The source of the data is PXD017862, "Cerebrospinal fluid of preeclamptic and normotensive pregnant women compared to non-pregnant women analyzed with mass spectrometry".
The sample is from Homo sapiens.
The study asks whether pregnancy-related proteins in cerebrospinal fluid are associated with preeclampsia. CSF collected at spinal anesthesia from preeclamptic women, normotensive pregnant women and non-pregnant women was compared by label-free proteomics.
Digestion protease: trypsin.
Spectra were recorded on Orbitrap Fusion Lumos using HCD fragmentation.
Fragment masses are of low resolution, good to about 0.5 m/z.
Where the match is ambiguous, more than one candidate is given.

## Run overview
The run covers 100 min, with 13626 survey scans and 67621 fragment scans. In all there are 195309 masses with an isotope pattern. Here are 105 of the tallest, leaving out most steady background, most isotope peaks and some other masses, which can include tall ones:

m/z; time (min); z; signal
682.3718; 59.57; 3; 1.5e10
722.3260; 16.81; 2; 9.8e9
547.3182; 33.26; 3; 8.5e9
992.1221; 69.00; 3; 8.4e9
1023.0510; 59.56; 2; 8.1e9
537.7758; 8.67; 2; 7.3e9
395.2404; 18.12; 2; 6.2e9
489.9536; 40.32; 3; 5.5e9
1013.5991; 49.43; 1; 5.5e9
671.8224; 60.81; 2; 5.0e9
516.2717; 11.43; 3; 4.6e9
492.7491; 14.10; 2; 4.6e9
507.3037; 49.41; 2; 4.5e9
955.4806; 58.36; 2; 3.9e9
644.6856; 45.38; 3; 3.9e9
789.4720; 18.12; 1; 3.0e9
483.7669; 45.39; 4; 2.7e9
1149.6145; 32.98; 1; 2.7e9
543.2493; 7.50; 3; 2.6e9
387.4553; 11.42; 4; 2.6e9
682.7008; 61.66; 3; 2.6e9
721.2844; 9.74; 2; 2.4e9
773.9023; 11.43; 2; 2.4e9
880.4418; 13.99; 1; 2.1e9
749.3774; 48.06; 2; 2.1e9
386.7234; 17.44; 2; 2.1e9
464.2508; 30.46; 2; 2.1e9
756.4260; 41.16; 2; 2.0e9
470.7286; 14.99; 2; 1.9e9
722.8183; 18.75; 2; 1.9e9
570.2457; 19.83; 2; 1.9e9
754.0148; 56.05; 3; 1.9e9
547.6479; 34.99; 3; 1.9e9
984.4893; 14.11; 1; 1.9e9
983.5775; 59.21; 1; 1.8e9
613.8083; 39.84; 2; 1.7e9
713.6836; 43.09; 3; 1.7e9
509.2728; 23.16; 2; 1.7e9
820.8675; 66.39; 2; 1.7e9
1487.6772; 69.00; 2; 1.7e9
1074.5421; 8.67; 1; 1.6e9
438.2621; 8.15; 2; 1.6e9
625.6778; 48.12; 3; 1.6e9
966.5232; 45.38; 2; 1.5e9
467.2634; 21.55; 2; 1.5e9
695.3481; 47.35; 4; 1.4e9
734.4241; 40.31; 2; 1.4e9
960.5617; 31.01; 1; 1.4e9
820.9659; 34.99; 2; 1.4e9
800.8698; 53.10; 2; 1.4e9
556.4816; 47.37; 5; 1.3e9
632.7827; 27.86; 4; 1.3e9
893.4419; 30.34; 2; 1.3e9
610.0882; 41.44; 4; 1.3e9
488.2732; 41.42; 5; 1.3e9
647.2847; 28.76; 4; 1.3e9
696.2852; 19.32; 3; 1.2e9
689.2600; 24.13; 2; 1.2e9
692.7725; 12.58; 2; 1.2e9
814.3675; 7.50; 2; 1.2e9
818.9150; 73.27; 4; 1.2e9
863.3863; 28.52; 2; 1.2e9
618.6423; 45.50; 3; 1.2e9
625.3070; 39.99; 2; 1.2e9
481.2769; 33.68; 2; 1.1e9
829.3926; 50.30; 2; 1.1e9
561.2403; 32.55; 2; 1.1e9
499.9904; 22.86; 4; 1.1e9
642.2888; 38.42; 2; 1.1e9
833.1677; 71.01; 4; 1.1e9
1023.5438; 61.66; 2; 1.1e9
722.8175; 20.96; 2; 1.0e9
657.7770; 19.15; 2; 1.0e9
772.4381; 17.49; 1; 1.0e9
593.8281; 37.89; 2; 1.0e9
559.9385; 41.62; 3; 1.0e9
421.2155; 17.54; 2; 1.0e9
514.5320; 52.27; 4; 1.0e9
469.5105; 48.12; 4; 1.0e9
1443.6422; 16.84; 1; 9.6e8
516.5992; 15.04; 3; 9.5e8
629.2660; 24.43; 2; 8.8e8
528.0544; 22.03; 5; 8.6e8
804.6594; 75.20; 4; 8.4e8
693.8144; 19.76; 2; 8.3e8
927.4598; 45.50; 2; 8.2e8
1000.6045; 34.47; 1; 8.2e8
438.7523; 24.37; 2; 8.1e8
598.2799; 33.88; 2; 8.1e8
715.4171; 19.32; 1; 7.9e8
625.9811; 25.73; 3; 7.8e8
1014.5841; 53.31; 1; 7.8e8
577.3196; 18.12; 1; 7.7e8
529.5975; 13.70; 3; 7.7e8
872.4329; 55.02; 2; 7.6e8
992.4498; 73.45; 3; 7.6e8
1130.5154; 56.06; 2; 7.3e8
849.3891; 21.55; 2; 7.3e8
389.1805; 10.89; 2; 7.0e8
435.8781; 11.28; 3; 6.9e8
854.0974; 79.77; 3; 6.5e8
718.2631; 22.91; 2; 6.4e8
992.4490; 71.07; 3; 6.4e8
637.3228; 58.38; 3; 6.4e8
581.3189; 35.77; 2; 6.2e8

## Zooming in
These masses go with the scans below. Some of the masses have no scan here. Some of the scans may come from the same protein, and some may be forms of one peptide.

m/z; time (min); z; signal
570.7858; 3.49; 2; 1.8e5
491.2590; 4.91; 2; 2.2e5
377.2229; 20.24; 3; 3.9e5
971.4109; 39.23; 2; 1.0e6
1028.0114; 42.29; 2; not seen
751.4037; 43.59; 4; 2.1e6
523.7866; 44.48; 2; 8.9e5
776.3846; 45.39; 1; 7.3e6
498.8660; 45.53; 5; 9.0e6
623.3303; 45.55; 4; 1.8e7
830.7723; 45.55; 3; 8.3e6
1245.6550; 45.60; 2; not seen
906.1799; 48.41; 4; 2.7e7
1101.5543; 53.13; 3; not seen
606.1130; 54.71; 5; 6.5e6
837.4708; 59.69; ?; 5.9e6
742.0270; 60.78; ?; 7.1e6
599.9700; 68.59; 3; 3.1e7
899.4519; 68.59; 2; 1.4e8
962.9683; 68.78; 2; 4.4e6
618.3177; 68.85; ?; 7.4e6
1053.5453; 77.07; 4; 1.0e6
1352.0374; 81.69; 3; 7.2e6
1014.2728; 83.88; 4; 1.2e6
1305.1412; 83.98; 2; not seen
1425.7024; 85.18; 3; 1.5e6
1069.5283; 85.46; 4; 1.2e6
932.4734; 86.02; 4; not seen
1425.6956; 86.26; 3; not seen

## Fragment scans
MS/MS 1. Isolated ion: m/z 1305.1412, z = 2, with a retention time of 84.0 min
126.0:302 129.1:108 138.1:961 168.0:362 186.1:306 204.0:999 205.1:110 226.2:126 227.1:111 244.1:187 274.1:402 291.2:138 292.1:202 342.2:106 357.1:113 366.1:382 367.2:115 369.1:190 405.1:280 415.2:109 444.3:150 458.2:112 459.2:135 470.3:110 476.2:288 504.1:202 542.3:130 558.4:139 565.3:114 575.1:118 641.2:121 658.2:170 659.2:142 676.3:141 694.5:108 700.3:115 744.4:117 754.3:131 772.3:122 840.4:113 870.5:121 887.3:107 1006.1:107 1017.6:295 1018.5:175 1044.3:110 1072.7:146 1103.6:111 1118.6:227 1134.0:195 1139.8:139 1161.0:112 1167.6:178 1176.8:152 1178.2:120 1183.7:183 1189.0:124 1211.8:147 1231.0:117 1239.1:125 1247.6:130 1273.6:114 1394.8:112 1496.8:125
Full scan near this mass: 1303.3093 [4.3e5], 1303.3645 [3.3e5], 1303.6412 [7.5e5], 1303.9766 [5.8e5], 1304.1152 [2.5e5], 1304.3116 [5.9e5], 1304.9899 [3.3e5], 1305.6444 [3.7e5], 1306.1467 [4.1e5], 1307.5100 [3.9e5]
What each peak is:
129.1: y1-H2O
244.1: y2
357.1: y3
405.1: b3
444.3: y4
476.2: a4
504.1: b4
575.1: b5
658.2: b6-H2O
676.3: b6
772.3: b7-NH3
887.3: b8-NH3
1017.6: y9
1018.5: y9 13C
1118.6: y10
1247.6: y11
1394.8: y12
Candidate sequences:
#1 C[Carbamidomethyl]EN[Deamidated]VATLDPITFETPESFISLPK	medium

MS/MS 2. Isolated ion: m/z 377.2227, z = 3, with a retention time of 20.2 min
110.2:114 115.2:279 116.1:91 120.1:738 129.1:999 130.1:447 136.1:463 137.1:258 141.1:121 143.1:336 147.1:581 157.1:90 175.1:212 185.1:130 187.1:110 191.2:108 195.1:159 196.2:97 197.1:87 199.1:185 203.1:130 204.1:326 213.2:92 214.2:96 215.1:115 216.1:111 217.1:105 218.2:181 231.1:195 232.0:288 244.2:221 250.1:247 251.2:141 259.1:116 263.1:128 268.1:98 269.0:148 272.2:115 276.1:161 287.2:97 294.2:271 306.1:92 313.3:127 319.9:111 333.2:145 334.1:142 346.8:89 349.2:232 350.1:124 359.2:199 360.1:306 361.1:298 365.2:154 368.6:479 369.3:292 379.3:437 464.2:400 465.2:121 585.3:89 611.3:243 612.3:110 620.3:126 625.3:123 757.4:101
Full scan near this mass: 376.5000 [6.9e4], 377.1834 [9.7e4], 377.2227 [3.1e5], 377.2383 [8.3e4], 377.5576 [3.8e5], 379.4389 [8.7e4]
What each peak is:
110.2: immonium H
120.1: immonium F
129.1: y1-H2O
147.1: y1
187.1: b3^2
294.2: y2
365.2: y3
379.3: y7^2
464.2: y4
465.2: y4 13C
620.3: y6
757.4: y7
Candidate sequences:
#1 MKIHGVVAFK	high

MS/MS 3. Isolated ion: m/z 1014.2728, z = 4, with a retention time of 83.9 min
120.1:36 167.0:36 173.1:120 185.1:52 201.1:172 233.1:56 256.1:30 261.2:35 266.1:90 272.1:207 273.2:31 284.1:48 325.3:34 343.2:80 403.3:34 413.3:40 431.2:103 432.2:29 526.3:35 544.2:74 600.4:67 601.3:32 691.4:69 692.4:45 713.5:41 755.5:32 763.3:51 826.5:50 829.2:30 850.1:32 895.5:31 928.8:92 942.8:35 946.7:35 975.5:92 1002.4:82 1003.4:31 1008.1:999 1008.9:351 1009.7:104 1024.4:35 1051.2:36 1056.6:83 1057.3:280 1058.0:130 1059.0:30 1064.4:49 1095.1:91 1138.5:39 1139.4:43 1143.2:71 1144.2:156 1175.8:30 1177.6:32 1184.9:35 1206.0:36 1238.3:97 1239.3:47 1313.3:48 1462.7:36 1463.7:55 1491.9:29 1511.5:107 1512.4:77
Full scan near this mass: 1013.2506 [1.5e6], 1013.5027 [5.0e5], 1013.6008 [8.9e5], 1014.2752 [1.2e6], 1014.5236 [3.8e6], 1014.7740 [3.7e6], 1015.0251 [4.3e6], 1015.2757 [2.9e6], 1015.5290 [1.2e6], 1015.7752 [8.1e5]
What each peak is:
120.1: immonium F
173.1: a2
201.1: b2
272.1: b3
325.3: b4-H2O
343.2: b4
600.4: y5
601.3: y5 13C
755.5: b8-H2O
975.5: y26^3
1008.1: b19^2 or y27^3
1024.4: y8
1057.3: y28^3
1064.4: y19^2
1139.4: y9
1184.9: y21^2
1238.3: y33^3
1313.3: y23^2
1462.7: y26^2
1511.5: y27^2
Candidate sequences:
#1 TVAAPSVFIFPPSDEQLKSGTASVVC[Carbamidomethyl]LLN[Deamidated]NFYPREAK	very low
#2 TVAAPSVFIFPPSDEQ[Deamidated]LKSGTASVVC[Carbamidomethyl]LLNNFYPREAK	very low

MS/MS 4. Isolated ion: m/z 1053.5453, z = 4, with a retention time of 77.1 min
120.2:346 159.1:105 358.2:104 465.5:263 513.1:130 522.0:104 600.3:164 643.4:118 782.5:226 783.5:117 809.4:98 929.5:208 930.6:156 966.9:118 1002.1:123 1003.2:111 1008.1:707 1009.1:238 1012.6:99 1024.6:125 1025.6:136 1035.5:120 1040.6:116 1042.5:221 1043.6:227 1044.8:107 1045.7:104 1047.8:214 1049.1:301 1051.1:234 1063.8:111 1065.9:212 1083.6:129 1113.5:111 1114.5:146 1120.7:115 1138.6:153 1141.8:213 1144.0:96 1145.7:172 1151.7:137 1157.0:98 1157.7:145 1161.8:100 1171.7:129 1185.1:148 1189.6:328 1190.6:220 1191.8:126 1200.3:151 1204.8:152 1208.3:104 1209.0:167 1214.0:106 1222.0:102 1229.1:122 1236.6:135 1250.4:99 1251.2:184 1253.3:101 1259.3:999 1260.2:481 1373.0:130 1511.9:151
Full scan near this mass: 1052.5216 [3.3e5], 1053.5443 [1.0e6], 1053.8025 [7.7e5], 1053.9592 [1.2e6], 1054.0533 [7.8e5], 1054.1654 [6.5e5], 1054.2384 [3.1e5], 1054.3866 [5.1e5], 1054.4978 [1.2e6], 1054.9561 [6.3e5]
What each peak is:
120.2: immonium F
465.5: b9^2
522.0: b10^2
600.3: y5
782.5: b8
783.5: b8 13C
929.5: b9
930.6: b9 13C
1008.1: y27^3
1024.6: y8 or b10-H2O
1025.6: b10-NH3
1042.5: b10 or b19^2
1049.1: prec-H2O^4
1114.5: b21^2
1171.7: b11-H2O
1189.6: b11
1190.6: b11 13C
Candidate sequences:
#1 RTVAAPSVFIFPPSDEQLKSGTASVVC[Carbamidomethyl]LLN[Deamidated]NFYPREAK with an M+1 precursor	very low
#2 RTVAAPSVFIFPPSDEQLKSGTASVVC[Carbamidomethyl]LLN[Deamidated]N[Deamidated]FYPREAK	very low
#3 RTVAAPSVFIFPPSDEQ[Deamidated]LKSGTASVVC[Carbamidomethyl]LLN[Deamidated]NFYPREAK	very low
#4 RTVAAPSVFIFPPSDEQLKSGTASVVC[Carbamidomethyl]LLNN[Deamidated]FYPREAK with an M+1 precursor	very low

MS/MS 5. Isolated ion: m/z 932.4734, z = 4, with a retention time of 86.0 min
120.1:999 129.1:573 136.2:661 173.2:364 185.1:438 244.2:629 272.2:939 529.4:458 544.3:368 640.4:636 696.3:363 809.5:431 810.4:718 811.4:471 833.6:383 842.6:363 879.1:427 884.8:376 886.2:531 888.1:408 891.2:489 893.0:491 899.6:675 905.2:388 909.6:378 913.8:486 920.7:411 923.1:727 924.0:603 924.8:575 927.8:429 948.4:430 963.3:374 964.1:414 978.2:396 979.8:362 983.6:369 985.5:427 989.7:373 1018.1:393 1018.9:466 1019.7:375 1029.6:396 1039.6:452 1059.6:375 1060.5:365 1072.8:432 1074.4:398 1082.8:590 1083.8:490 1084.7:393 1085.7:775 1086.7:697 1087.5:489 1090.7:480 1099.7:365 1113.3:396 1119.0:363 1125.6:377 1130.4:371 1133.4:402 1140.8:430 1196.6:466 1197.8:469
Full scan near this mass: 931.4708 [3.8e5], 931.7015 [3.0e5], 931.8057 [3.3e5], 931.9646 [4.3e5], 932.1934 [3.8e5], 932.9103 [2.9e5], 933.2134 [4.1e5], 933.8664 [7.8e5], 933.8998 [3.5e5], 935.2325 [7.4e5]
What each peak is:
120.1: immonium F
136.2: immonium Y
173.2: a2
244.2: a3
272.2: y2 or b3
696.3: y5
964.1: y17^2
1197.8: y9
Candidate sequences:
#1 TVAAPSVFIFPPSDEQ[Deamidated]LKSGTASVVC[Carbamidomethyl]LLN[Deamidated]NFYPR	very low
#2 TVAAPSVFIFPPSDEQLKSGTASVVC[Carbamidomethyl]LLN[Deamidated]NFYPR with an M+1 precursor	very low
#3 TVAAPSVFIFPPSDEQ[Deamidated]LKSGTASVVC[Carbamidomethyl]LLNNFYPR with an M+1 precursor	very low

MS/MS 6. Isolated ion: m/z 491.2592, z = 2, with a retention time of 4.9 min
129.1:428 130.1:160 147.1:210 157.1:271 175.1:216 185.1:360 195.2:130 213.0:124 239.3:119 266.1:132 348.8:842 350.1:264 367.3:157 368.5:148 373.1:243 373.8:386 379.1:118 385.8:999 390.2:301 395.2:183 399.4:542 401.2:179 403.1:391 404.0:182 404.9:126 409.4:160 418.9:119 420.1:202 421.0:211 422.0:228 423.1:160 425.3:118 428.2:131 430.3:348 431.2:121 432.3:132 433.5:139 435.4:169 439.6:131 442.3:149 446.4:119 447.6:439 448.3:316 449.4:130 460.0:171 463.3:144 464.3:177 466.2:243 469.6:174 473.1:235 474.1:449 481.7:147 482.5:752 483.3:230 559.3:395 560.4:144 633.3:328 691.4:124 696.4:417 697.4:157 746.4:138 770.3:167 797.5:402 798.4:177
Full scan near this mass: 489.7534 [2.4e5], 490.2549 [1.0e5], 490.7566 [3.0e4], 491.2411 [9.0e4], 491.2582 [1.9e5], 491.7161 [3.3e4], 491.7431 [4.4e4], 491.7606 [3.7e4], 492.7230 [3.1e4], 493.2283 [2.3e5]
What each peak is:
157.1: a2 or y1-H2O
175.1: y1
185.1: b2
348.8: y6^2
399.4: y7^2
430.3: y4
431.2: y4 13C
482.5: prec-H2O^2
559.3: y5
560.4: y5 13C
696.4: y6
697.4: y6 13C
797.5: y7
798.4: y7 13C
Candidate sequences:
#1 SPTHQ[Deamidated]AALR	fairly high

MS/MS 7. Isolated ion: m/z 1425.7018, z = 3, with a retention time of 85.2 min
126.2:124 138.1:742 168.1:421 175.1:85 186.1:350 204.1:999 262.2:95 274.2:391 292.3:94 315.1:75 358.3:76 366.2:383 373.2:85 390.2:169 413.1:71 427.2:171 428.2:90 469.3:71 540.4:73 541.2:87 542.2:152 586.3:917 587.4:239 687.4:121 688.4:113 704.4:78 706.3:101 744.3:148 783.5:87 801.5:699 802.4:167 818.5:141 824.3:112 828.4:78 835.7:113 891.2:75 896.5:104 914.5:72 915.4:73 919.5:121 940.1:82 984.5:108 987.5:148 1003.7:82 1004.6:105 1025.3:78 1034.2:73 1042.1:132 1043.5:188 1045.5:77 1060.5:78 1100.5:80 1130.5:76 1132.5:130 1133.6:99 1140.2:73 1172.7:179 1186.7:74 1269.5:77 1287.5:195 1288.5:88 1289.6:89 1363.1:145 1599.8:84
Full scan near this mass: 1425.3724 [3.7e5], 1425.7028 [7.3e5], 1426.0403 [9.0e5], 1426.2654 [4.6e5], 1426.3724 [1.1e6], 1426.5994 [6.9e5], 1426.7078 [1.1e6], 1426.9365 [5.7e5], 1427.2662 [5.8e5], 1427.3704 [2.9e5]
What each peak is:
168.1: b2-H2O
175.1: y1
186.1: b2
262.2: y2
315.1: b3
373.2: y3-NH3 or y7^2
390.2: y3
541.2: b5
586.3: y5
587.4: y5 13C
687.4: y6
704.4: b6
744.3: y7
801.5: y8
802.4: y8 13C
818.5: b7
896.5: y9-H2O
914.5: y9
1004.6: b8
1034.2: y20-H2O^2
1043.5: y10
1132.5: b9
1133.6: b9 13C
1172.7: y11
1269.5: y12-H2O
1287.5: y12 or b24^2
1599.8: y15
Candidate sequences:
#1 QGQ[Deamidated]IIYNWQGAQSTQDEVAASAILTAQLDEELGGTPVQSR with an M+1 precursor	fairly high

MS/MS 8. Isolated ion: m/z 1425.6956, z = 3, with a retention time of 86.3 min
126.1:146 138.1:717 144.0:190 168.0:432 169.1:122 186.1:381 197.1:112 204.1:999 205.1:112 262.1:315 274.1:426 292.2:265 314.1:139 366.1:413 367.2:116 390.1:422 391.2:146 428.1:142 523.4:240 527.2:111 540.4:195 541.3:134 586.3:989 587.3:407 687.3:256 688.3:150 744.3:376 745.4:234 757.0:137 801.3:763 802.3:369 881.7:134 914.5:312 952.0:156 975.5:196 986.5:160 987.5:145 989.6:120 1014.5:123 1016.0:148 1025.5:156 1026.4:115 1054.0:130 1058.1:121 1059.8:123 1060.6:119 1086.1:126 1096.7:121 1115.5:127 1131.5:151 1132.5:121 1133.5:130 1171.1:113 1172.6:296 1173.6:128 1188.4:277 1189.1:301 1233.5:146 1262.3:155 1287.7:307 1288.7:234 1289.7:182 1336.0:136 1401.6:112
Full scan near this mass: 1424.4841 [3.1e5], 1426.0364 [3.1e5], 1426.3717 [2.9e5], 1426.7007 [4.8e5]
What each peak is:
168.0: b2-H2O
186.1: b2
262.1: y2
390.1: y3
391.2: y3 13C
428.1: b4
586.3: y5
587.3: y5 13C
687.3: y6
688.3: y6 13C
744.3: y7
745.4: y7 13C
801.3: y8
802.3: y8 13C
914.5: y9
975.5: b17^2
986.5: b8-H2O
1025.5: y10-H2O
1026.4: y10-H2O 13C
1115.5: b9-H2O
1133.5: b9
1172.6: y11
1173.6: y11 13C
1233.5: a11
1287.7: y12
1288.7: y12 13C
Candidate sequences:
#1 QGQ[Deamidated]IIYNWQ[Deamidated]GAQSTQDEVAASAILTAQLDEELGGTPVQSR	very low
#2 QGQ[Deamidated]IIYN[Deamidated]WQGAQSTQDEVAASAILTAQLDEELGGTPVQSR	very low
#3 QGQ[Deamidated]IIYNWQGAQSTQDEVAASAILTAQLDEELGGTPVQ[Deamidated]SR	very low
#4 QGQ[Deamidated]IIYNWQGAQ[Deamidated]STQDEVAASAILTAQLDEELGGTPVQSR	very low

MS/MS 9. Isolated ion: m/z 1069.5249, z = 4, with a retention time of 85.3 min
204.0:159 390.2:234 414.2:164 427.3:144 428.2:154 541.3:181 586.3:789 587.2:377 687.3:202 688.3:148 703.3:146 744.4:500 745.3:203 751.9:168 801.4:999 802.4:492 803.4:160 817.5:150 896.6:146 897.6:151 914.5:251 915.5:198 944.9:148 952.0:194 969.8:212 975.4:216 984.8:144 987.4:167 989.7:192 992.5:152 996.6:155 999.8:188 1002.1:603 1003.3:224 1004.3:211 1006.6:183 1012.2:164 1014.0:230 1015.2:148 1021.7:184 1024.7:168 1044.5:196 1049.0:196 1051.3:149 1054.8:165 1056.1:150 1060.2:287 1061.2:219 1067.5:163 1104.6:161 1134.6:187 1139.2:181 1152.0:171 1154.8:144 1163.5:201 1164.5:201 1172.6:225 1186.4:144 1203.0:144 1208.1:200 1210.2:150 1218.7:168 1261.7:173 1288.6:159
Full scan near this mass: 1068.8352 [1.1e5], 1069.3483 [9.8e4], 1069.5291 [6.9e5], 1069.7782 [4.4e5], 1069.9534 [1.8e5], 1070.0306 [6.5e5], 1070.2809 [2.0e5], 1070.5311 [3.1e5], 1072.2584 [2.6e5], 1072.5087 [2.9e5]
What each peak is:
390.2: y3
428.2: b4
541.3: b5
586.3: y5
587.2: y5 13C
687.3: y6 or b6-NH3
744.4: y7
745.3: y7 13C
801.4: y8
802.4: y8 13C
914.5: y9
999.8: y19^2
1139.2: b21^2
1163.5: y23^2
1172.6: y11
Candidate sequences:
#1 QGQ[Deamidated]IIYNWQGAQSTQDEVAASAILTAQLDEELGGTPVQSR with an M+1 precursor	very low
#2 QGQ[Deamidated]IIYNWQGAQSTQDEVAASAILTAQLDEELGGTPVQ[Deamidated]SR	very low
#3 QGQ[Deamidated]IIYN[Deamidated]WQGAQSTQDEVAASAILTAQLDEELGGTPVQSR	very low
#4 QGQ[Deamidated]IIYNWQ[Deamidated]GAQSTQDEVAASAILTAQLDEELGGTPVQSR	very low

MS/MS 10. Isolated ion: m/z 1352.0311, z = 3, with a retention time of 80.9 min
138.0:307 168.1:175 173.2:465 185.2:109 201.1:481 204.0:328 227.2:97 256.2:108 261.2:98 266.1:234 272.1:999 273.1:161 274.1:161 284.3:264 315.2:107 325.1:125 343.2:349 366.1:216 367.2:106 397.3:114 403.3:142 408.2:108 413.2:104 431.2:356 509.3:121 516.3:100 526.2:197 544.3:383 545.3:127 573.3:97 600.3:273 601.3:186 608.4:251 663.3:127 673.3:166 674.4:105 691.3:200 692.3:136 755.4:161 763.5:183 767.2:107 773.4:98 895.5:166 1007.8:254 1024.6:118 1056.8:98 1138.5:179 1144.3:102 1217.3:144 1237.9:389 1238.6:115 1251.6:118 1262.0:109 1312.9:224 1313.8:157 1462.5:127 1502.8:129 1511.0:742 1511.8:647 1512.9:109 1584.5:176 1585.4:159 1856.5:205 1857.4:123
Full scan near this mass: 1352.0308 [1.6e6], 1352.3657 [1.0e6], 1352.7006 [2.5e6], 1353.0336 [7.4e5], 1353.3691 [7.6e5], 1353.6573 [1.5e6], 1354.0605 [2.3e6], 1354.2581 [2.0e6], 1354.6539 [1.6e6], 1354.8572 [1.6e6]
What each peak is:
173.2: a2
201.1: b2
272.1: b3
315.2: a4
325.1: b4-H2O
343.2: b4
509.3: b6-H2O
600.3: y5
608.4: b7-H2O
755.4: b8-H2O
763.5: y6
773.4: b8
1007.8: y27^3 or b19^2
1024.6: y8
1056.8: y28^3
1138.5: y9
1237.9: y33^3
1251.6: y10
1312.9: y23^2
1462.5: y26^2
1511.0: y27^2
1584.5: y28^2
Candidate sequences:
#1 TVAAPSVFIFPPSDEQLKSGTASVVC[Carbamidomethyl]LLNNFYPREAK with an M+1 precursor	fairly high

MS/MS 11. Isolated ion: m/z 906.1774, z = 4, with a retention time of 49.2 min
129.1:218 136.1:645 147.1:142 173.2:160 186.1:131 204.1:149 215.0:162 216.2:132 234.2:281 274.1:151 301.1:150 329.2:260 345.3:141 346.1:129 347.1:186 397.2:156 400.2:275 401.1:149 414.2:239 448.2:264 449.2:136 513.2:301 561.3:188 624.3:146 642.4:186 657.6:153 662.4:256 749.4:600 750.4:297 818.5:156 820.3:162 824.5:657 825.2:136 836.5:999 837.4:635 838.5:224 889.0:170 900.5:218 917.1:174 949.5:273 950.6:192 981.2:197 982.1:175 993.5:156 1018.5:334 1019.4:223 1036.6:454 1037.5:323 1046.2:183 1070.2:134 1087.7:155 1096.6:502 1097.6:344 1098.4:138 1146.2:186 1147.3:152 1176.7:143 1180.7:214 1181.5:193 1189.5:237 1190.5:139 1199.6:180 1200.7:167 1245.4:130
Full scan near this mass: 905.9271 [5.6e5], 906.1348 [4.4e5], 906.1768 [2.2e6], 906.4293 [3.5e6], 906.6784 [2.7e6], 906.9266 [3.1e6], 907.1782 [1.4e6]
What each peak is:
129.1: y1-H2O
136.1: immonium Y
147.1: y1
215.0: b2
234.2: y2
301.1: a3
329.2: b3
347.1: y3
400.2: b4
448.2: y4
513.2: b5
561.3: y5
624.3: b6-NH3
662.4: y6
749.4: y7
750.4: y7 13C
818.5: y8-H2O
836.5: y8
837.4: y8 13C
917.1: y17^2
949.5: y9
950.6: y9 13C
1018.5: y10-H2O
1019.4: y10-H2O 13C
1036.6: y10
1037.5: y10 13C
1046.2: y19^2
1087.7: y20-H2O^2
1096.6: y20^2
1146.2: y21^2
1180.7: y22-H2O^2
1189.5: y22^2
1199.6: y11
1200.7: y11 13C
Candidate sequences:
#1 VDNALQSGNSQESVTEQ[Deamidated]DSKDSTYSLSSTLTLSK with an M+1 precursor	low
#2 VDNALQ[Deamidated]SGNSQESVTEQ[Deamidated]DSKDSTYSLSSTLTLSK	very low
#3 VDNALQSGN[Deamidated]SQESVTEQ[Deamidated]DSKDSTYSLSSTLTLSK	very low

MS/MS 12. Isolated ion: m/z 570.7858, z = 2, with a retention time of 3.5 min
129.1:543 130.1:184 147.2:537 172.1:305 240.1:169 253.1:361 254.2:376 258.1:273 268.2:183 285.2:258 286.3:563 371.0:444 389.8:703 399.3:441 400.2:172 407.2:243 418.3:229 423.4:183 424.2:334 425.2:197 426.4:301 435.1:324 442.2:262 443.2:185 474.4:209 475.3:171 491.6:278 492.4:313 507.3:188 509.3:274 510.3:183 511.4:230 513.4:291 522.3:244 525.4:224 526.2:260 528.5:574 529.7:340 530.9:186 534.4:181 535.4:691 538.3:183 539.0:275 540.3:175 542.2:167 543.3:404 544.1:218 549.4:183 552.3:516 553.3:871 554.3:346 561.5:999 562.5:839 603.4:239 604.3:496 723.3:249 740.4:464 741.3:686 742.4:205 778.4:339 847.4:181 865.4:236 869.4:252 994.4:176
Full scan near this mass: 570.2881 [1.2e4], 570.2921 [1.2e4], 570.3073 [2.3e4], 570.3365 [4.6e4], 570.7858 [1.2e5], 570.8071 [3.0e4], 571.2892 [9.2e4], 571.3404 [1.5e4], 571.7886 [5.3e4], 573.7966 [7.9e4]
What each peak is:
129.1: y1-H2O
147.2: y1
254.2: b3-H2O
258.1: y2-H2O
371.0: y7^2
418.3: y4
435.1: y8^2
535.4: y10^2
538.3: b5
561.5: prec-H2O^2
603.4: y6
723.3: b7
740.4: y7
847.4: b9-H2O
865.4: b9
869.4: y8
994.4: b10
Candidate sequences:
#1 ASLQ[Deamidated]HGQAAEK	low
#2 ASLQHGQ[Deamidated]AAEK	low

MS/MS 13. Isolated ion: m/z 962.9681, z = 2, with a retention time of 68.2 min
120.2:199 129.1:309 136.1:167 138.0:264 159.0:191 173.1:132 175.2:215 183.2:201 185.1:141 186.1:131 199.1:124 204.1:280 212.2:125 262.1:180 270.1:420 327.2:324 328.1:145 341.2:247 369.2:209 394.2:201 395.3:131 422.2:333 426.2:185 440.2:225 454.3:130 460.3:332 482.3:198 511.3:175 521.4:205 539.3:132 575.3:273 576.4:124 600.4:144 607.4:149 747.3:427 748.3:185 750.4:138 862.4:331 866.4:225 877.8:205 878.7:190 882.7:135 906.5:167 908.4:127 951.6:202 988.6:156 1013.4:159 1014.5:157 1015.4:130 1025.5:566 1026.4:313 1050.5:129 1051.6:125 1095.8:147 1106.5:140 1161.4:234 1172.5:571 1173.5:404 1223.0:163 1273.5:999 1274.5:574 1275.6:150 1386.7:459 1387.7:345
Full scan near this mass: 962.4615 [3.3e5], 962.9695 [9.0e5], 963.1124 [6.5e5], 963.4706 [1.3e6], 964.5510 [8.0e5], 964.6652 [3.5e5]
What each peak is:
120.2: immonium F
136.1: immonium Y
175.2: y1
422.2: b5-H2O
440.2: b5
460.3: y4
511.3: a6
521.4: b6-H2O
539.3: b6
575.3: y5
576.4: y5 13C
747.3: y7
748.3: y7 13C
862.4: y8
877.8: y16^2
906.5: y17^2
1025.5: y9
1026.4: y9 13C
1172.5: y10
1173.5: y10 13C
1273.5: y11
1274.5: y11 13C
1386.7: y12
1387.7: y12 13C
Candidate sequences:
#1 IGPGDVLTFYDGDDLTAR	high

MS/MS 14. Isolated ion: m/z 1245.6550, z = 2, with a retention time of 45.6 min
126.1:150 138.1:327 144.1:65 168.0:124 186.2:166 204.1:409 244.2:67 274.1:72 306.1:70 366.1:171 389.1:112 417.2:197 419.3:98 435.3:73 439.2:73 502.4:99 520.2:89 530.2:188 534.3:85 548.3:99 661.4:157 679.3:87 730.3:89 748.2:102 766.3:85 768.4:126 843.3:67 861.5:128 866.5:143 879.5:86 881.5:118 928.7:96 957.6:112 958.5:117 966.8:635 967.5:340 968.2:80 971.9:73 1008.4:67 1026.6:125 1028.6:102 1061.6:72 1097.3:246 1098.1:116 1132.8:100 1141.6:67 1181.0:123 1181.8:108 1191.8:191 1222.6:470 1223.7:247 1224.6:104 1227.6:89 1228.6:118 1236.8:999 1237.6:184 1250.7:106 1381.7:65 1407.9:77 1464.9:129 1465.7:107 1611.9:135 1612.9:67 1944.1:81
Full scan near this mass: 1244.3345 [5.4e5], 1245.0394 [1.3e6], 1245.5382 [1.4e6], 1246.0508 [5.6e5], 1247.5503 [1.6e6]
What each peak is:
244.2: y2-H2O
417.2: b4-H2O
435.3: b4
520.2: a5
530.2: b5-H2O
548.3: b5
661.4: b6-H2O
679.3: b6
766.3: b7
768.4: y7
861.5: b8-H2O
879.5: b8
881.5: y8
971.9: y18^2
1008.4: b9-H2O
1026.6: b9
1028.6: y19^2
1097.3: y20^2
1132.8: y21^2
1181.0: y22^2
1222.6: y11
1223.7: y11 13C
1236.8: prec-H2O^2
1250.7: b12-H2O
1407.9: y13
1464.9: y14
1465.7: y14 13C
1611.9: y15
1612.9: y15 13C
Candidate sequences:
#1 EPAHLMSLFGGKPMIIYKGGTSR	high

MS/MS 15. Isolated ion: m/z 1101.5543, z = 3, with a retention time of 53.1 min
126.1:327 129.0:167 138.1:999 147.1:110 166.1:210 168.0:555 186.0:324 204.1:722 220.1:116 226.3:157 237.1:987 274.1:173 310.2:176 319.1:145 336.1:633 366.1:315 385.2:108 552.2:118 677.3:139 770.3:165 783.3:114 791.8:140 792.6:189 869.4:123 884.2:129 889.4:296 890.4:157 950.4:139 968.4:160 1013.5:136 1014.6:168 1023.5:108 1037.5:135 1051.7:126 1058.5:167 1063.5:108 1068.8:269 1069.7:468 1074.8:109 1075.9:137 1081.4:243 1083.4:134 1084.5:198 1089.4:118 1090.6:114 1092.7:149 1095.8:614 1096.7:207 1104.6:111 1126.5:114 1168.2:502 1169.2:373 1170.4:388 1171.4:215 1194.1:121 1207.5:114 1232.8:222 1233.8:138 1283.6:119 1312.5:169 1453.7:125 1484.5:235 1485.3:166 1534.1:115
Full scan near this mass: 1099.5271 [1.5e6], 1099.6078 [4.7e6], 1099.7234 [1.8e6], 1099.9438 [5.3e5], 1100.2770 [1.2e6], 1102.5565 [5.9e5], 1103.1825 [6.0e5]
What each peak is:
129.0: y1-H2O
147.1: y1
237.1: b2
319.1: y3
336.1: b3
552.2: b5
783.3: y16^2
869.4: b16^2
889.4: y9
890.4: y9 13C
950.4: b9-H2O
968.4: b9
1037.5: a10
1058.5: b20-NH3^2 or b20-H2O^2
1068.8: y31^3
1095.8: prec-H2O^3
1168.2: y23^2
1170.4: y12
1171.4: y12 13C
1207.5: b23^2
1232.8: y24^2
1484.5: y29^2
1534.1: y30^2 or b30-H2O^2
Candidate sequences:
#1 VHVSEEGTEPEAMLQ[Deamidated]VLGPKPALPAGTEDTAK	medium

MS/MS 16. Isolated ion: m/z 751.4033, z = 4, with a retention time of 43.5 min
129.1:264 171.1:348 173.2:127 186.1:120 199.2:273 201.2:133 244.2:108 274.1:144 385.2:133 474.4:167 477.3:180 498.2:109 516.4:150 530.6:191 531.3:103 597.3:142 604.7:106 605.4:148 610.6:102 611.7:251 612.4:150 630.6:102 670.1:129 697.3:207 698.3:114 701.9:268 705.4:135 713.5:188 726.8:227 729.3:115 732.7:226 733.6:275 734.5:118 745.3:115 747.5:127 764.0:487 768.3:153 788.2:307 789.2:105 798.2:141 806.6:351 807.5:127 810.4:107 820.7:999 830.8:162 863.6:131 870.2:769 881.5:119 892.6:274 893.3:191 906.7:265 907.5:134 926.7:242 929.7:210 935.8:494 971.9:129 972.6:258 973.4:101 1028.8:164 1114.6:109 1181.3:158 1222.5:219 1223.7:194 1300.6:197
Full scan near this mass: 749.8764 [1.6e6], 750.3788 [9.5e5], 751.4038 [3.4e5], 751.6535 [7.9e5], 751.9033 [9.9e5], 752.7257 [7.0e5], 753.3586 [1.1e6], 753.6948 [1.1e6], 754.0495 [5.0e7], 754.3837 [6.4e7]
Against scan 14, this peptide measures about 512.29 Da heavier. Shared peaks include that scan's y7, y8, y11, y18^2, y19^2 and y22^2.
What each peak is:
171.1: a2
199.2: b2
244.2: y2-H2O
385.2: b4
474.4: b9^2
477.3: y5
605.4: y6
768.3: y7
788.2: y22^3
806.6: y15^2
810.4: b8
881.5: y8
906.7: y17^2
935.8: y26^3
971.9: y18^2
1028.8: y19^2
1181.3: y22^2
1222.5: y11
1223.7: y11 13C
Candidate sequences:
#1 VVQ[Deamidated]GKEPAHLMSLFGGKPMIIYKGGTSR	fairly high

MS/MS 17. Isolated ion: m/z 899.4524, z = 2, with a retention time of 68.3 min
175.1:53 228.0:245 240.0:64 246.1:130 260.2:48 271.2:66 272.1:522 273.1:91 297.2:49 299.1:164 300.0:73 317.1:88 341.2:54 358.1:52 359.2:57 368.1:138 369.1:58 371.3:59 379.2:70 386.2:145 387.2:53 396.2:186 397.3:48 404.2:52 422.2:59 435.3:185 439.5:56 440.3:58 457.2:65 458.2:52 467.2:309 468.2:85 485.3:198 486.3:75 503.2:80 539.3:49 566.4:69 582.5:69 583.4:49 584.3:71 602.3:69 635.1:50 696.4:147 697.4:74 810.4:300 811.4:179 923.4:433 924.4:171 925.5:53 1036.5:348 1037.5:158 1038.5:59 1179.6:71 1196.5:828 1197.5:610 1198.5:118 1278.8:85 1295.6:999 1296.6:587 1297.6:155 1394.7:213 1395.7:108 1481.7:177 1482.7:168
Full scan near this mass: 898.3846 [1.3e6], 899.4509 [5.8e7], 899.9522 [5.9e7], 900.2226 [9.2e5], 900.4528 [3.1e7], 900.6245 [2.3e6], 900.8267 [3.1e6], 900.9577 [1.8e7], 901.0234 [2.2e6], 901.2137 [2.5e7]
What each peak is:
175.1: y1
228.0: b3-H2O
246.1: b3
272.1: y2
299.1: b4-H2O
317.1: b4
386.2: b5-H2O
387.2: b5-H2O 13C
404.2: b5
435.3: y3
485.3: b6-H2O
486.3: b6-H2O 13C
503.2: b6
584.3: b7-H2O
602.3: b7
696.4: y5
697.4: y5 13C
810.4: y6
811.4: y6 13C
923.4: y7
924.4: y7 13C
1036.5: y8
1037.5: y8 13C
1179.6: y9-NH3
1196.5: y9
1197.5: y9 13C
1295.6: y10
1296.6: y10 13C
1394.7: y11
1395.7: y11 13C
1481.7: y12
1482.7: y12 13C
Candidate sequences:
#1 SGTASVVC[Carbamidomethyl]LLNNFYPR	high

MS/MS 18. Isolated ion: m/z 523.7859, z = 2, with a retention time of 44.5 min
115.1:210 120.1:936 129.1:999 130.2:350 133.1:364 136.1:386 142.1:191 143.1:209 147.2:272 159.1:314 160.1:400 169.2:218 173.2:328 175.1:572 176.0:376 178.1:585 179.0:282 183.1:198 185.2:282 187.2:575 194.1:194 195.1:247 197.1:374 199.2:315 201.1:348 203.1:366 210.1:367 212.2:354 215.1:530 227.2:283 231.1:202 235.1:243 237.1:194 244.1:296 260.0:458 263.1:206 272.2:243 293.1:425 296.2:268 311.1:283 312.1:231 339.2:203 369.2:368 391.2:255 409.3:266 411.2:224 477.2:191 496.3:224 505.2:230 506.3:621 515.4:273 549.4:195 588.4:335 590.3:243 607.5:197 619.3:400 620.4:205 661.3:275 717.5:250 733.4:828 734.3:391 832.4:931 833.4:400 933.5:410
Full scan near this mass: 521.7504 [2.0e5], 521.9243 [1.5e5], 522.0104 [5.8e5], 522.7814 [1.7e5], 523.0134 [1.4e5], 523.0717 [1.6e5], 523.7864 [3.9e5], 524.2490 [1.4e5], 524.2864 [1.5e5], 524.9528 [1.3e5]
What each peak is:
175.1: y1
187.2: a2
197.1: b2-H2O
215.1: b2
296.2: b3-H2O
391.2: y3
411.2: b4-NH3
506.3: y4
619.3: y5
620.4: y5 13C
733.4: y6
734.3: y6 13C
832.4: y7
833.4: y7 13C
933.5: y8
Candidate sequences:
#1 LTVNLDCIR	fairly high
#2 LTVNLDCLR	very low

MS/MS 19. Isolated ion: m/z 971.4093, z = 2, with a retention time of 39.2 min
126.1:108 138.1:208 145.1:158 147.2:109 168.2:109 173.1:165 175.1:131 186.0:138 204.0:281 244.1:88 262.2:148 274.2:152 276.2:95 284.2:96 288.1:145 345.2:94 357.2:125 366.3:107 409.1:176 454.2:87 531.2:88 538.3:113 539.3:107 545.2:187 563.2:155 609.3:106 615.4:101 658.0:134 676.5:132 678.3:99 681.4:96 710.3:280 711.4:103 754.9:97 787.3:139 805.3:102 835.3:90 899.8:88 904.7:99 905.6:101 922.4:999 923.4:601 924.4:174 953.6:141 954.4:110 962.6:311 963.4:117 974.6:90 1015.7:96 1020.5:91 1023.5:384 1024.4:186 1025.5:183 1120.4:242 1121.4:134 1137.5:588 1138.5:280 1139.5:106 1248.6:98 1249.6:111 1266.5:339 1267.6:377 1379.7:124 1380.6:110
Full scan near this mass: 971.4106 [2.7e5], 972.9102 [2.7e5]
What each peak is:
145.1: a2
173.1: b2
175.1: y1
244.1: y2-H2O
262.2: y2
288.1: b3
409.1: y3
538.3: y4
545.2: b6-H2O
563.2: b6
609.3: y5
710.3: y6
711.4: y6 13C
787.3: b8-H2O
805.3: b8
922.4: y8
923.4: y8 13C
962.6: prec-H2O^2
1020.5: b10
1023.5: y9
1024.4: y9 13C
1120.4: y10-NH3
1121.4: y10-NH3 13C
1137.5: y10
1138.5: y10 13C
1266.5: y11
1379.7: y12
1380.6: y12 13C
Candidate sequences:
#1 TADDGCLENTPDTAEFSR	high

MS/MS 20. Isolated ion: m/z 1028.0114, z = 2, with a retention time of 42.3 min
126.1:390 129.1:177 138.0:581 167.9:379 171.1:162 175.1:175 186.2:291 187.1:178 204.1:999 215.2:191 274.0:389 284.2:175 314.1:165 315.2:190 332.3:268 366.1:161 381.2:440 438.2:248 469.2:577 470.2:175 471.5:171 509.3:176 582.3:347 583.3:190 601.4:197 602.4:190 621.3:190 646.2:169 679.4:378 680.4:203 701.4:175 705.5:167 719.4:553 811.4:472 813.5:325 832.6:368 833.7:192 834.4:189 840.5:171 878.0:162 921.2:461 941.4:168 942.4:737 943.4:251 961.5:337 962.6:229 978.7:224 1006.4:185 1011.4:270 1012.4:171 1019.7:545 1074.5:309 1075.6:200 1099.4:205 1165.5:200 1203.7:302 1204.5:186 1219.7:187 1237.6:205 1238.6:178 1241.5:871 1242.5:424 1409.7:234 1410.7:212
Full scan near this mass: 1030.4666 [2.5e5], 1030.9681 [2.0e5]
What each peak is:
129.1: y1-H2O
186.2: y2-H2O
204.1: y2
215.2: b2
274.0: a3
284.2: b3-H2O
314.1: y3-H2O
315.2: y3-NH3
332.3: y3
469.2: y4
470.2: y4 13C
582.3: y5
646.2: b7
701.4: y6-H2O
705.5: y12^2
719.4: y6
832.6: y7
833.7: y7 13C
921.2: y17^2
961.5: y8
962.6: y8 13C
978.7: y18^2
1074.5: y9
1075.6: y9 13C
1219.7: y10-H2O
1237.6: y10
1238.6: y10 13C
1409.7: y12
1410.7: y12 13C
Candidate sequences:
#1 VDSSSGLGDYLELHIHQGK	high

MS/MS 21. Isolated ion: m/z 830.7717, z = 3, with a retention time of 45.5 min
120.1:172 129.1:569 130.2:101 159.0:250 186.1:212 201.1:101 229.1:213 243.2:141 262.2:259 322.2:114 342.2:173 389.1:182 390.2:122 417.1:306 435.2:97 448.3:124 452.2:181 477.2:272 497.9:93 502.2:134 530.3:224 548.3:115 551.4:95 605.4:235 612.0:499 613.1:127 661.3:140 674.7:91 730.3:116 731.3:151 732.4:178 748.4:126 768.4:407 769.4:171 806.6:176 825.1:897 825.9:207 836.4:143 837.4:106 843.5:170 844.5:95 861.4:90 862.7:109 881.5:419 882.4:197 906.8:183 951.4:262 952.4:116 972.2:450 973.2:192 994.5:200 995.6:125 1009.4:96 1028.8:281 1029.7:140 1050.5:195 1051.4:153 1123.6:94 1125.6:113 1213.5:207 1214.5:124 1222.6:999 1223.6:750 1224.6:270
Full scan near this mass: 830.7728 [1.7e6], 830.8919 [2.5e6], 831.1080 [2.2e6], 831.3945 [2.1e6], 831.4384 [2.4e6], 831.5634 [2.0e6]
Same neutral mass as scan 14, in a different charge state and at about the same time. Recurring here: that scan's b4, b5, y7, y8, y11, y18^2 and y19^2.
What each peak is:
120.1: immonium F
262.2: y2
417.1: b4-H2O
435.2: b4
477.2: y5
497.9: y9^2
530.3: b5-H2O
548.3: b5
605.4: y6
612.0: y11^2
661.3: b6-H2O
768.4: y7
769.4: y7 13C
806.6: y15^2
825.1: prec-H2O^3
861.4: b8-H2O
881.5: y8
882.4: y8 13C
906.8: y17^2
972.2: y18^2
994.5: y9
995.6: y9 13C
1028.8: y19^2
1125.6: y10
1222.6: y11
1223.6: y11 13C
Candidate sequences:
#1 EPAHLMSLFGGKPMIIYKGGTSR	high

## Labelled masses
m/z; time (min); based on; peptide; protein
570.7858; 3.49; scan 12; ASLQ[Deamidated]HGQAAEK (site uncertain); GASK1B
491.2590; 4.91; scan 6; SPTHQ[Deamidated]AALR; SEZ6
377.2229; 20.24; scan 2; MKIHGVVAFK; NRXN1
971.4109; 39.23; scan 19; TADDGCLENTPDTAEFSR; SCG5
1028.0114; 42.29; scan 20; VDSSSGLGDYLELHIHQGK; NRXN1
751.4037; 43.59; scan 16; VVQ[Deamidated]GKEPAHLMSLFGGKPMIIYKGGTSR; GSN
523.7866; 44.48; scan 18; LTVNLDCIR; NRXN1 (or a close relative)
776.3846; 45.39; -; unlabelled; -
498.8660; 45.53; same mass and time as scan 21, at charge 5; EPAHLMSLFGGKPMIIYKGGTSR; GSN
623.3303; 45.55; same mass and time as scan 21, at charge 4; EPAHLMSLFGGKPMIIYKGGTSR; GSN
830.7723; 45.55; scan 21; EPAHLMSLFGGKPMIIYKGGTSR; GSN
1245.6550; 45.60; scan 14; EPAHLMSLFGGKPMIIYKGGTSR; GSN
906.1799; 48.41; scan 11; VDNALQSGNSQESVTEQ[Deamidated]DSKDSTYSLSSTLTLSK with an M+1 precursor (only a guess); IGKC (or a close relative), if the peptide is right
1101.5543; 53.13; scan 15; VHVSEEGTEPEAMLQ[Deamidated]VLGPKPALPAGTEDTAK (uncertain); GSN, if the peptide is right
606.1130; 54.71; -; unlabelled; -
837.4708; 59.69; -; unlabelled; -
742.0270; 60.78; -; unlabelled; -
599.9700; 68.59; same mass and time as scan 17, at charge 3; SGTASVVC[Carbamidomethyl]LLNNFYPR; IGKC (or a close relative)
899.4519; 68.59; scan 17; SGTASVVC[Carbamidomethyl]LLNNFYPR; IGKC (or a close relative)
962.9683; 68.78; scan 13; IGPGDVLTFYDGDDLTAR; SEZ6
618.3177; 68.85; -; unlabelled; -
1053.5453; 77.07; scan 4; RTVAAPSVFIFPPSDEQLKSGTASVVC[Carbamidomethyl]LLN[Deamidated]NFYPREAK with an M+1 precursor (modification uncertain); IGKC
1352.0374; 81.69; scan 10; TVAAPSVFIFPPSDEQLKSGTASVVC[Carbamidomethyl]LLNNFYPREAK with an M+1 precursor; IGKC (or a close relative)
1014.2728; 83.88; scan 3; TVAAPSVFIFPPSDEQLKSGTASVVC[Carbamidomethyl]LLN[Deamidated]NFYPREAK (only a guess); IGKC (or a close relative), if the peptide is right
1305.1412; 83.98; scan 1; C[Carbamidomethyl]EN[Deamidated]VATLDPITFETPESFISLPK (uncertain); NRXN1, if the peptide is right
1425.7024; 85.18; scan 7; QGQ[Deamidated]IIYNWQGAQSTQDEVAASAILTAQLDEELGGTPVQSR with an M+1 precursor; GSN
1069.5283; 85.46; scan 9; QGQ[Deamidated]IIYNWQGAQSTQDEVAASAILTAQLDEELGGTPVQSR with an M+1 precursor (only a guess); GSN, if the peptide is right
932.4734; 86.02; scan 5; TVAAPSVFIFPPSDEQ[Deamidated]LKSGTASVVC[Carbamidomethyl]LLN[Deamidated]NFYPR (only a guess); IGKC (or a close relative), if the peptide is right
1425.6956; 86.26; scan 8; QGQ[Deamidated]IIYNWQ[Deamidated]GAQSTQDEVAASAILTAQLDEELGGTPVQSR (only a guess); GSN, if the peptide is right

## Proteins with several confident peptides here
- Scans 2, 18 and 20: 3 peptides of Neurexin-1 (NRXN1, Q9ULB1). These scans cover residues 463-472, 778-786 and 1168-1186 of its 1477 residues. 1 of the peptides could also come from a close relative. Scan 1 may belong here too.
- Scans 4, 10 and 17: 3 peptides of Immunoglobulin kappa constant (IGKC, P01834). These scans cover residues 1-38 of its 107 residues. 2 of the peptides could also come from a close relative. Scans 3, 5 and 11 may belong here too.
- Scans 6 and 13: 2 peptides of Seizure protein 6 homolog (SEZ6, Q53EL9). These scans cover residues 325-333 and 640-657 of its 994 residues.
- Scans 7, 14, 16 and 21: 3 peptides of Gelsolin (GSN, P06396). These scans cover residues 486-553 of its 782 residues. Scans 8, 9 and 15 may belong here too.